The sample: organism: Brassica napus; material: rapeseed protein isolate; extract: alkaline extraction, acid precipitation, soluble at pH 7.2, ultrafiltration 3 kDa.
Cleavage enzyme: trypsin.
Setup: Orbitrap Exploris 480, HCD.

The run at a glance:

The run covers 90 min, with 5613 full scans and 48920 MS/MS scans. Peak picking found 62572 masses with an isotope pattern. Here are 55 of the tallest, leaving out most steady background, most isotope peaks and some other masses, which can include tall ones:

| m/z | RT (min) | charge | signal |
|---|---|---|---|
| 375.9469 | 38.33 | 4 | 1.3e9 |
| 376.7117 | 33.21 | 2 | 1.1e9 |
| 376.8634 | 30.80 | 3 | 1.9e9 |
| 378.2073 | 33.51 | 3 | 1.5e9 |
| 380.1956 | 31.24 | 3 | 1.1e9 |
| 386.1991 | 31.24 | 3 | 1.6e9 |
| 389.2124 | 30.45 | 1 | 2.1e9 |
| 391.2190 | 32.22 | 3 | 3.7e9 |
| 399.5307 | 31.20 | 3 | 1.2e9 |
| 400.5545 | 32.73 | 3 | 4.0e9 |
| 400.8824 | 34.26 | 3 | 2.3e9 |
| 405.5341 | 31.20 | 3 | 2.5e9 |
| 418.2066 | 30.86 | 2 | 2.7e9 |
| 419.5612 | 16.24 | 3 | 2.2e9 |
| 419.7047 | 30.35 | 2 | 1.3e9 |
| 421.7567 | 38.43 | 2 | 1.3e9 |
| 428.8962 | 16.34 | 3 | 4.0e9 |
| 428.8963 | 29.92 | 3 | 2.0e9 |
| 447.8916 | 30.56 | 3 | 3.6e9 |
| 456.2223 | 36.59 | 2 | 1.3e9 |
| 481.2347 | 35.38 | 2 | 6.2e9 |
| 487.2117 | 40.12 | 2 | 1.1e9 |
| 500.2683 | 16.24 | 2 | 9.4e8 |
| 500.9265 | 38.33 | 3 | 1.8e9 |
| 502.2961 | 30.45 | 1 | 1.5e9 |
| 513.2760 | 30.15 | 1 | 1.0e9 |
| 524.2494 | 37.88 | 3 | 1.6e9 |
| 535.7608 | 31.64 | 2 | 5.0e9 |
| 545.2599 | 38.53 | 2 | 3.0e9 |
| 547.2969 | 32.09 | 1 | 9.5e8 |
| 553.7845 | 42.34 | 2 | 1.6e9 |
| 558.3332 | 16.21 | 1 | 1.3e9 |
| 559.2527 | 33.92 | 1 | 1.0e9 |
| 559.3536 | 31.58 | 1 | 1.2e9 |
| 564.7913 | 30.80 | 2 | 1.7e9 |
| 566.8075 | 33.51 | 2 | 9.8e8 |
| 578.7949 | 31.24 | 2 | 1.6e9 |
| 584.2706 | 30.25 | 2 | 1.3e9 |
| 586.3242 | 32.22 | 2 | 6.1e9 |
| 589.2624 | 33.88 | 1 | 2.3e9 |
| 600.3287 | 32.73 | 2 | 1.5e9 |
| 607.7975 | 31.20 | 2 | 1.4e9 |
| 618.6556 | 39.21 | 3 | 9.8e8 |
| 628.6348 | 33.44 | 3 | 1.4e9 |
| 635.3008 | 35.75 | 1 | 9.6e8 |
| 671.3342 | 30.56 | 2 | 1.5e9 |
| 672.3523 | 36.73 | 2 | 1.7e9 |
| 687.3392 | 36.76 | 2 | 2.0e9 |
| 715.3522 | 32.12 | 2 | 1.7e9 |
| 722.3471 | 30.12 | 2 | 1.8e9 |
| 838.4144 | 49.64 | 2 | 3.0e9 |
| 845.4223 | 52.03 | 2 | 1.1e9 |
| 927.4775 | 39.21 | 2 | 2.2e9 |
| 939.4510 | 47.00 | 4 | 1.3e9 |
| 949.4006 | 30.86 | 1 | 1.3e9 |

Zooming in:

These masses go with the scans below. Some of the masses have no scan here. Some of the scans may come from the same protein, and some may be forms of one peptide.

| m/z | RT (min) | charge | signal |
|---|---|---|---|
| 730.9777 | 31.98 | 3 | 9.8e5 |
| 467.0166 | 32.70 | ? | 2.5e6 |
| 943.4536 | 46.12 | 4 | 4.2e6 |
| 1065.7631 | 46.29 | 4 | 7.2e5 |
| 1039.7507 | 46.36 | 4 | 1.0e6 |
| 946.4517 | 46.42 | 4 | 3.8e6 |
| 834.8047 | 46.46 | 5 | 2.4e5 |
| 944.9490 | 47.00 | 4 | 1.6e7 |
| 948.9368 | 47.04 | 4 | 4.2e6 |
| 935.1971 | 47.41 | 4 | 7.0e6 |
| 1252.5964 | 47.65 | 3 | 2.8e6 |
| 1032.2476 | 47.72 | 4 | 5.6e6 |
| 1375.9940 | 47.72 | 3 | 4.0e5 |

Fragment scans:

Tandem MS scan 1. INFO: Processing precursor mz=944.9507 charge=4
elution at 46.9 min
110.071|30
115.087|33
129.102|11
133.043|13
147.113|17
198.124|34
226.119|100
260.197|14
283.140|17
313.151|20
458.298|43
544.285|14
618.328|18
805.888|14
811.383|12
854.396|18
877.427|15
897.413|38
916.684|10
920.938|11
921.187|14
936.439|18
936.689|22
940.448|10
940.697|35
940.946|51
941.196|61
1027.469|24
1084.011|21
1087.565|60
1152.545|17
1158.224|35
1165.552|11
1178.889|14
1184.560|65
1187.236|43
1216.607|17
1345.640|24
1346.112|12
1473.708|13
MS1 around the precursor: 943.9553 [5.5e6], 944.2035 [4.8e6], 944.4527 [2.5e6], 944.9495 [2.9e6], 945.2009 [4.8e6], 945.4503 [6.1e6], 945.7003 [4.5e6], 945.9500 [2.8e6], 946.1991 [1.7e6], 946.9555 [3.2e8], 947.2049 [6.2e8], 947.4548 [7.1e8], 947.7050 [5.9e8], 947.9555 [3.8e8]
Assignments: y1+ +K 147.11; y2+ +L 260.20; y4+ +PT 458.30; y5+ +C[+57.0215] 618.33; y7+ +C[+57.0215]V 877.43; y9+ +PL 1087.57; y9++ 544.29; y10+ +E 1216.61; y11+ +E 1345.64; y12+ +Q 1473.71; y13++ +H 805.89; y28+++ 1165.55; y29+++ +G 1184.56; b2+ +PQ 226.12; b3+ +G 283.14; b17++ 1027.47; b18++ +L 1084.01; b19++ +H 1152.55; b20+++ +Q 811.38; b21+++ +E 854.40; b22+++ +E 897.41; y1-H2O+ 129.10; a2+ 198.12; precursor-H2O++++ 940.45; precursor-NH3++++ 940.70; imm. H 110.07; imm. C(cam) 133.04; precursor-NH3++++ 13C 940.95; precursor-NH3++++ 13C2 941.20
Peptide matches:
* PQGPQQRPPLLQQC[+57.0215]C[+57.0215]NELHQEEPLC[+57.0215]VC[+57.0215]PTLK, carrying a sodium ion in place of a proton (+21.982 Da) at an undetermined site (confidence 40%)

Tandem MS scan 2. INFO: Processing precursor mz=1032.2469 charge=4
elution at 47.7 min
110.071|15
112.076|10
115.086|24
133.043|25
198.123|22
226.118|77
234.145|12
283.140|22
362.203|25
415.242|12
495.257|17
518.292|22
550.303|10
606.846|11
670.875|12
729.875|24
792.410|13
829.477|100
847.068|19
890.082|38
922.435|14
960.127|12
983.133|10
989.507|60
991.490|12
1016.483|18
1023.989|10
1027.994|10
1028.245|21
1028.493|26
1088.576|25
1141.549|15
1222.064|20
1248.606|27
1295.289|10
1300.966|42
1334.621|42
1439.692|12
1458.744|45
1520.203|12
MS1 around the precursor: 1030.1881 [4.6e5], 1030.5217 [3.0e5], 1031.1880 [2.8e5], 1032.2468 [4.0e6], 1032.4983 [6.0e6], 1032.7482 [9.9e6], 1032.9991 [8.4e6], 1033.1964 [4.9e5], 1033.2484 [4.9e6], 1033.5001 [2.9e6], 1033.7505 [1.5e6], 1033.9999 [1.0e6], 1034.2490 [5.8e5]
Assignments: y2+ +SK 234.15; y4+ +GA 362.20; y5+ +K[+27.9949] 518.29; y8+ +PTL 829.48; y8++ 415.24; y9+ +C[+57.0215] 989.51; y9++ 495.26; y10+ +V 1088.58; y11+ +C[+57.0215] 1248.61; y13+ +PL 1458.74; y13++ 729.88; y33+++ 1300.97; b2+ +PQ 226.12; b3+ +G 283.14; b7+ 792.41; b10++ +PPL 550.30; b11++ +L 606.85; b12++ +Q 670.88; b17++ 1016.48; b19++ +LH 1141.55; b21+++ +QE 847.07; b22++ +E 1334.62; b22+++ 890.08; b23+++ +P 922.44; b24++ +L 1439.69; b24+++ 960.13; a2+ 198.12; precursor-NH3++++ 1027.99; imm. H 110.07; imm. C(cam) 133.04; precursor-NH3++++ 13C 1028.25; precursor-NH3++++ 13C2 1028.49
Peptide matches:
* PQGPQQRPPLLQQC[+57.0215]C[+57.0215]NELHQEEPLC[+57.0215]VC[+57.0215]PTLK[+27.9949]GASK (confidence 90%)

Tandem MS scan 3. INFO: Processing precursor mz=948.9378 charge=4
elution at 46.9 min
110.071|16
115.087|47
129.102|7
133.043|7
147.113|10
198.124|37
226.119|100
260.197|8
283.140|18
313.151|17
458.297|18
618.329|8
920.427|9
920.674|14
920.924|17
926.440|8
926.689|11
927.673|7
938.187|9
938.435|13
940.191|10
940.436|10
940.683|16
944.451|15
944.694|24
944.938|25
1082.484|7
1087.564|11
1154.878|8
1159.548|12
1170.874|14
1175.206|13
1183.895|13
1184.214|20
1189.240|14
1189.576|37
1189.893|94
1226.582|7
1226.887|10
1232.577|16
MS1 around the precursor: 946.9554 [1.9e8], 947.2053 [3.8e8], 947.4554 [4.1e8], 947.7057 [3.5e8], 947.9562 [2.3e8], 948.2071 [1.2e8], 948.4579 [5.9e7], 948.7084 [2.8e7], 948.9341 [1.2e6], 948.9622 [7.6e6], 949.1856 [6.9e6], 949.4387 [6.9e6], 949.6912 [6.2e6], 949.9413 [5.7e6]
Assignments: y1+ +K 147.11; y2+ +L 260.20; y4+ +PT 458.30; y5+ +C[+57.0215] 618.33; y9+ 1087.56; y28+++ 1170.87; y30+++ +QG 1232.58; b2+ +PQ 226.12; b3+ +G 283.14; y1-H2O+ 129.10; a2+ 198.12; imm. H 110.07; imm. C(cam) 133.04
Peptide matches:
* PQGPQQRPPLLQQC[+57.0215]C[+57.0215]NELHQEEPLC[+57.0215]VC[+57.0215]PTLK + a calcium ion in place of two protons (+37.947 Da) (site open) (confidence 40%)

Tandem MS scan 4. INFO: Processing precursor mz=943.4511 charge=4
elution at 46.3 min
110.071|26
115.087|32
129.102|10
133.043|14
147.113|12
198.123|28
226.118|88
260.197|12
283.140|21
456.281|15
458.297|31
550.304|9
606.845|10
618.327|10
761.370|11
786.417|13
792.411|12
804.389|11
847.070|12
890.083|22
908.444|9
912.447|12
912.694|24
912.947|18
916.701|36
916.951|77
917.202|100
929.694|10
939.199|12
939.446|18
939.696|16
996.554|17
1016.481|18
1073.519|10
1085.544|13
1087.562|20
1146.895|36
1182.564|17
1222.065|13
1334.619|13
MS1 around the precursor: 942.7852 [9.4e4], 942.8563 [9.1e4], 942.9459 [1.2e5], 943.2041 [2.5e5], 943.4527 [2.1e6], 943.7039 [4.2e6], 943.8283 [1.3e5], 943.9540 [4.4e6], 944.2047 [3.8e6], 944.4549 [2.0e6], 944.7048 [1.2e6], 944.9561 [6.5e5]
Assignments: none made
Peptide matches: unidentified

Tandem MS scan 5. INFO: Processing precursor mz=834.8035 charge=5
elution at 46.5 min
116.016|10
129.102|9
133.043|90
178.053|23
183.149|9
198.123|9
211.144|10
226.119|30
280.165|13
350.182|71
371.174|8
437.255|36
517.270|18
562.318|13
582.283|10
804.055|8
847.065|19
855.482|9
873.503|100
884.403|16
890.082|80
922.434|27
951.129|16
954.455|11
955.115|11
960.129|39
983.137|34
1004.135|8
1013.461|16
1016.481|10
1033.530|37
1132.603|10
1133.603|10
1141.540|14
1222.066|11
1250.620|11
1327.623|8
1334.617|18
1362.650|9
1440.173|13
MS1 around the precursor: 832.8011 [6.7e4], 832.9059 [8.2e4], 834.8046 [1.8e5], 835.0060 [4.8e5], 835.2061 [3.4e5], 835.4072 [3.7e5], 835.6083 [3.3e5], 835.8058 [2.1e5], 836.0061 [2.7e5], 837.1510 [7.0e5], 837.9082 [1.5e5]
Assignments: y5+ 562.32; y8+ +PTL 873.50; y8++ 437.26; y9+ +C[+57.0215] 1033.53; y9++ 517.27; y10+ +V 1132.60; b2+ +PQ 226.12; b17++ 1016.48; b19++ +LH 1141.54; b20+++ +Q 804.06; b21+++ +E 847.07; b22++ +E 1334.62; b22+++ 890.08; b23+++ +P 922.43; b24+++ +L 960.13; b25+++ +C[+57.0215] 1013.46; y1-H2O+ 129.10; y8-H2O+ 855.48; a2+ 198.12; int PL-CO 183.15; int PL 211.14; int PLC[+57.0215] 371.17; imm. C(cam) 133.04; y10+ 13C 1133.60
Peptide matches:
* PQGPQQRPPLLQQC[+57.0215]C[+57.0215]NELHQEEPLC[+57.0215]VC[+57.0215]PTLK[+72.0211]GASK (confidence 35%)
* PQGPQQRPPLLQQC[+57.0215]C[+57.0215]NELHQEEPLC[+57.0215]VC[+57.0215]PTLKGASK[+72.0211] (confidence 5%)

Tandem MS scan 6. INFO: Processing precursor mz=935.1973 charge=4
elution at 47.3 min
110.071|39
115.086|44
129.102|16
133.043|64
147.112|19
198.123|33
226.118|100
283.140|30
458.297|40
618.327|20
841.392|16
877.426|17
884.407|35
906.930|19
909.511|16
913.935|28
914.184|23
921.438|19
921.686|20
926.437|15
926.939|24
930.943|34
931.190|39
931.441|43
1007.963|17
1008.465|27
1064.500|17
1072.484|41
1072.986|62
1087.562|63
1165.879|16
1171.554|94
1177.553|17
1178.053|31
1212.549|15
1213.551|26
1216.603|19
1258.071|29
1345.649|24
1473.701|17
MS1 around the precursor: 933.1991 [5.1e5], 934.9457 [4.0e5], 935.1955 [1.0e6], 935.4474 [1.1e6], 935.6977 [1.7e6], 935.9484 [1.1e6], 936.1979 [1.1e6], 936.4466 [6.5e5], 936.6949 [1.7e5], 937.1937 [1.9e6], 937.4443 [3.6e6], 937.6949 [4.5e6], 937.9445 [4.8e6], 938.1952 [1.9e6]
Assignments: y1+ +K 147.11; y4+ +PTL 458.30; y5+ +C[+57.0215] 618.33; y7+ +C[+57.0215]V 877.43; y9+ +PL 1087.56; y10+ +E 1216.60; y11+ +E 1345.65; y12+ +Q 1473.70; y29+++ 1171.55; b2+ +PQ 226.12; b3+ +G 283.14; b17++ 1007.96; b18++ +L 1064.50; b21+++ +HQE 841.39; b22+++ +E 884.41; y1-H2O+ 129.10; a2+ 198.12; precursor-NH3++++ 930.94; imm. H 110.07; imm. C(cam) 133.04; precursor-NH3++++ 13C 931.19; precursor-NH3++++ 13C2 931.44; b17++ 13C 1008.47
Peptide matches:
* PQGPQQRPPLLQQC[+57.0215]C[+57.0215]N[-17.0265]ELHQEEPLC[+57.0215]VC[+57.0215]PTLK (confidence 10%)
* PQGPQQRPPLLQ[-17.0265]QC[+57.0215]C[+57.0215]NELHQEEPLC[+57.0215]VC[+57.0215]PTLK (confidence 5%)
* PQGPQQRPPLLQQ[-17.0265]C[+57.0215]C[+57.0215]NELHQEEPLC[+57.0215]VC[+57.0215]PTLK (confidence 5%)
* PQGPQ[-17.0265]QRPPLLQQC[+57.0215]C[+57.0215]NELHQEEPLC[+57.0215]VC[+57.0215]PTLK (confidence 5%)

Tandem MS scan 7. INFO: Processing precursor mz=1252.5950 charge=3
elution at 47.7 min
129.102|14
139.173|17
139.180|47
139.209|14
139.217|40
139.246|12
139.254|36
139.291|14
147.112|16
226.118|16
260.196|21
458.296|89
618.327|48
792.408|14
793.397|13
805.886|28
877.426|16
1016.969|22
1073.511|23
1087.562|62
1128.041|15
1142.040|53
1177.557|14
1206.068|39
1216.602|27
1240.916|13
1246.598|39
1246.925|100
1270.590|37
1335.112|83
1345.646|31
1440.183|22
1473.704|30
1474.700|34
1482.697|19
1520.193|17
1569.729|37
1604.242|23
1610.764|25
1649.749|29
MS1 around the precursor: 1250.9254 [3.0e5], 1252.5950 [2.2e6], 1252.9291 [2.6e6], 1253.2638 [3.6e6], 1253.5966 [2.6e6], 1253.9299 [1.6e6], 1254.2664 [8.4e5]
Assignments: y1+ +K 147.11; y2+ +L 260.20; y4+ +PT 458.30; y5+ +C[+57.0215] 618.33; y7+ +C[+57.0215]V 877.43; y9+ +PL 1087.56; y10+ +E 1216.60; y11+ +E 1345.65; y12+ +Q 1473.70; y13+ +H 1610.76; y13++ 805.89; y24++ 1482.70; y29+++ 1177.56; b2+ +PQ 226.12; b7+ 792.41; b17++ 1016.97; b18++ +L 1073.51; b19++ +H 1142.04; b20++ +Q 1206.07; b21++ +E 1270.59; b22++ +E 1335.11; b24++ +PL 1440.18; b25++ +C[+57.0215] 1520.19; b26++ +V 1569.73; b27++ +C[+57.0215] 1649.75; y1-H2O+ 129.10; precursor-H2O+++ 1246.60; precursor-NH3+++ 1246.93; y12+ 13C 1474.70
Peptide matches:
* PQGPQQRPPLLQQC[+57.0215]C[+57.0215]N[+0.9840]ELHQEEPLC[+57.0215]VC[+57.0215]PTLK (confidence 40%)
* PQGPQQRPPLLQ[+0.9840]QC[+57.0215]C[+57.0215]NELHQEEPLC[+57.0215]VC[+57.0215]PTLK (confidence 20%)
* PQGPQQRPPLLQQ[+0.9840]C[+57.0215]C[+57.0215]NELHQEEPLC[+57.0215]VC[+57.0215]PTLK (confidence 20%)

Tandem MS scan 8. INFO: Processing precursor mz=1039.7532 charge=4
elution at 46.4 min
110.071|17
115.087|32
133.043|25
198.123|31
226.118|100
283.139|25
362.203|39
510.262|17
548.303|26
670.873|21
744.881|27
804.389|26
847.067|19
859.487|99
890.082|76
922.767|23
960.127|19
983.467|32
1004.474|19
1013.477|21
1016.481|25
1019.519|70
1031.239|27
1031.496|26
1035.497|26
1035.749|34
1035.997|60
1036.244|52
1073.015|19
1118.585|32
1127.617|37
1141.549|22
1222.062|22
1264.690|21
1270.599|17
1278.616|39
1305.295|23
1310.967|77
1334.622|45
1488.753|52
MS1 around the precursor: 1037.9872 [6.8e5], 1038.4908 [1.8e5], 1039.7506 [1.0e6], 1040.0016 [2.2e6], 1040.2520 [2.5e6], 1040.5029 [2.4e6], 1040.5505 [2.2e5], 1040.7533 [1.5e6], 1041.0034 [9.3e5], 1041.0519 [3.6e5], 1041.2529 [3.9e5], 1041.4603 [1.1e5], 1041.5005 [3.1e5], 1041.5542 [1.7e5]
Assignments: y4+ 362.20; y5+ +K[+58.0055] 548.30; y8+ +PTL 859.49; y9+ +C[+57.0215] 1019.52; y9++ 510.26; y10+ +V 1118.59; y11+ +C[+57.0215] 1278.62; y13+ +PL 1488.75; y13++ 744.88; y33+++ 1310.97; y33++++ 983.47; b2+ +PQ 226.12; b3+ +G 283.14; b12++ 670.87; b17++ 1016.48; b18++ +L 1073.02; b19++ +H 1141.55; b21+++ +QE 847.07; b22++ +E 1334.62; b22+++ 890.08; b24+++ +PL 960.13; b25+++ +C[+57.0215] 1013.48; a2+ 198.12; precursor-NH3++++ 1035.50; imm. H 110.07; imm. C(cam) 133.04; precursor-NH3++++ 13C 1035.75; precursor-NH3++++ 13C2 1036.00; precursor-NH3++++ 13C3 1036.24
Peptide matches:
* PQGPQQRPPLLQQC[+57.0215]C[+57.0215]NELHQEEPLC[+57.0215]VC[+57.0215]PTLK[+58.0055]GASK (confidence 40%)

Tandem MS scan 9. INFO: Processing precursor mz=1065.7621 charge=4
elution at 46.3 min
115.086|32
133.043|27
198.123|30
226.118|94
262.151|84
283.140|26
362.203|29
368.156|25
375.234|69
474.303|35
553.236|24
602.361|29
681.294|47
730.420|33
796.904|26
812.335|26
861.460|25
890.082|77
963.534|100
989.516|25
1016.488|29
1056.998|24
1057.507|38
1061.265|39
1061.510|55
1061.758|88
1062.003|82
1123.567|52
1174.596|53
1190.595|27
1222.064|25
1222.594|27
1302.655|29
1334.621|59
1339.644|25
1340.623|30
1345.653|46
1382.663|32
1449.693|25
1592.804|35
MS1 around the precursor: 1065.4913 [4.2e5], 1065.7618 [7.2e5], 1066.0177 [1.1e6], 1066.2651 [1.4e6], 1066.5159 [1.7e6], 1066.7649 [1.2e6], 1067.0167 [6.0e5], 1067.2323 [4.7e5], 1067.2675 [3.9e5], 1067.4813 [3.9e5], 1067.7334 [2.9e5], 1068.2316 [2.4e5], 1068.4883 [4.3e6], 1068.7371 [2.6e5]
Assignments: y4+ 362.20; y8+ 963.53; y9+ +C[+57.0215] 1123.57; y11+ +C[+57.0215]V 1382.66; y13+ +PL 1592.80; y13++ 796.90; y33+++ 1345.65; b2+ +PQ 226.12; b3+ +G 283.14; b22++ 1334.62; b22+++ 890.08; a2+ 198.12; precursor-H2O++++ 1061.27; precursor-NH3++++ 1061.51; imm. C(cam) 133.04; precursor-NH3++++ 13C 1061.76; precursor-NH3++++ 13C2 1062.00
Peptide matches:
* PQGPQQRPPLLQQC[+57.0215]C[+57.0215]NELHQEEPLC[+57.0215]VC[+57.0215]PTLK[+162.0528]GASK (confidence 35%)

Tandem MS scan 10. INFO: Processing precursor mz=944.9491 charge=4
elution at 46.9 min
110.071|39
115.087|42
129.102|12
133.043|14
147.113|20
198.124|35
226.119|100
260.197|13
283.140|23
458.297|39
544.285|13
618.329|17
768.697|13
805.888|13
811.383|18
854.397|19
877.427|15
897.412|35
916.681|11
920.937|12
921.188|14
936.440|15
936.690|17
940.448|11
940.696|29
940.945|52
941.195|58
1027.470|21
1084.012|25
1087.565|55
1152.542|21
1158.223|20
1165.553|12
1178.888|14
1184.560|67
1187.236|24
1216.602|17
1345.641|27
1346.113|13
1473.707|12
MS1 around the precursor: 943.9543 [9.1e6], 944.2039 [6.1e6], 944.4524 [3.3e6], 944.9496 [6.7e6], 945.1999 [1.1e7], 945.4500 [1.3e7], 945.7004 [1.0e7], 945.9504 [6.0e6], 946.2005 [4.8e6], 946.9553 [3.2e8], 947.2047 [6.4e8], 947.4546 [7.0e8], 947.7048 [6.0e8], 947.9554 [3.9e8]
Assignments: y1+ +K 147.11; y2+ +L 260.20; y4+ +PT 458.30; y5+ +C[+57.0215] 618.33; y7+ +C[+57.0215]V 877.43; y9+ +PL 1087.57; y9++ 544.29; y10+ +E 1216.60; y11+ +E 1345.64; y12+ +Q 1473.71; y13++ +H 805.89; y28+++ 1165.55; y29+++ +G 1184.56; b2+ +PQ 226.12; b3+ +G 283.14; b17++ 1027.47; b18++ +L 1084.01; b19++ +H 1152.54; b19+++ 768.70; b20+++ +Q 811.38; b21+++ +E 854.40; b22+++ +E 897.41; y1-H2O+ 129.10; a2+ 198.12; precursor-H2O++++ 940.45; precursor-NH3++++ 940.70; imm. H 110.07; imm. C(cam) 133.04; precursor-NH3++++ 13C 940.95; precursor-NH3++++ 13C2 941.20
Peptide matches:
* PQGPQQRPPLLQQC[+57.0215]C[+57.0215]NELHQEEPLC[+57.0215]VC[+57.0215]PTLK, carrying a sodium ion in place of a proton (+21.982 Da) at an undetermined site (confidence 40%)

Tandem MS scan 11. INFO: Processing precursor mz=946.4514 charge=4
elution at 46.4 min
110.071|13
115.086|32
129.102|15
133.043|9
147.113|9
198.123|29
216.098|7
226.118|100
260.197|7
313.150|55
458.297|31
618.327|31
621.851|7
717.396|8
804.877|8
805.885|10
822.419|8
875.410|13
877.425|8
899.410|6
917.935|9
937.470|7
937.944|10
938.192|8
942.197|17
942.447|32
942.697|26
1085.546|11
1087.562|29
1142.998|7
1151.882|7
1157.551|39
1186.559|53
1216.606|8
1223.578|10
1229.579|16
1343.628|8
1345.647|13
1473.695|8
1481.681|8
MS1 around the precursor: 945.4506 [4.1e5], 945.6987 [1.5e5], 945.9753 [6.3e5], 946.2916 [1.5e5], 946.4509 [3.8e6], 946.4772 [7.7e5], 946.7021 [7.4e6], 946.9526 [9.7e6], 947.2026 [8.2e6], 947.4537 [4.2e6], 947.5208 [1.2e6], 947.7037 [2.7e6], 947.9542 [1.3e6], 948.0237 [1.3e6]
Assignments: none made
Peptide matches: unidentified

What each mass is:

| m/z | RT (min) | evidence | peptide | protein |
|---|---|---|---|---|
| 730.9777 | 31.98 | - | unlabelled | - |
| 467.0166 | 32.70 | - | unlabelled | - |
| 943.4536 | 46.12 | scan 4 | unlabelled | - |
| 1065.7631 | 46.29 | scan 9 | PQGPQQRPPLLQQC[+57.0215]C[+57.0215]NELHQEEPLC[+57.0215]VC[+57.0215]PTLK[+162.0528]GASK (only a guess) | NAP1 (or a close relative), if the peptide is right |
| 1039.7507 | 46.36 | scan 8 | PQGPQQRPPLLQQC[+57.0215]C[+57.0215]NELHQEEPLC[+57.0215]VC[+57.0215]PTLK[+58.0055]GASK (only a guess) | NAP1 (or a close relative), if the peptide is right |
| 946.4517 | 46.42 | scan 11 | unlabelled | - |
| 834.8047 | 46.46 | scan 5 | PQGPQQRPPLLQQC[+57.0215]C[+57.0215]NELHQEEPLC[+57.0215]VC[+57.0215]PTLK[+72.0211]GASK (only a guess) | NAP1 (or a close relative), if the peptide is right |
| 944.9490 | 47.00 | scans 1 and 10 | PQGPQQRPPLLQQC[+57.0215]C[+57.0215]NELHQEEPLC[+57.0215]VC[+57.0215]PTLK with a sodium ion in place of a proton (+21.982 Da) (unlocalised) (only a guess) | NAP1 (or a close relative), if the peptide is right |
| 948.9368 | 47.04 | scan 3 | PQGPQQRPPLLQQC[+57.0215]C[+57.0215]NELHQEEPLC[+57.0215]VC[+57.0215]PTLK plus a calcium ion in place of two protons (+37.947 Da), site not determined (only a guess) | NAP1 (or a close relative), if the peptide is right |
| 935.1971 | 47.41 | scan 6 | PQGPQQRPPLLQQC[+57.0215]C[+57.0215]N[-17.0265]ELHQEEPLC[+57.0215]VC[+57.0215]PTLK (only a guess) | NAP1 (or a close relative), if the peptide is right |
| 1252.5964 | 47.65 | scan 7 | PQGPQQRPPLLQQC[+57.0215]C[+57.0215]N[+0.9840]ELHQEEPLC[+57.0215]VC[+57.0215]PTLK (only a guess) | NAP1 (or a close relative), if the peptide is right |
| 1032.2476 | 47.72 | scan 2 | PQGPQQRPPLLQQC[+57.0215]C[+57.0215]NELHQEEPLC[+57.0215]VC[+57.0215]PTLK[+27.9949]GASK | NAP1 (or a close relative) |
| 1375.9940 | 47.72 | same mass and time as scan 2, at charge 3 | PQGPQQRPPLLQQC[+57.0215]C[+57.0215]NELHQEEPLC[+57.0215]VC[+57.0215]PTLK[+27.9949]GASK | NAP1 (or a close relative) |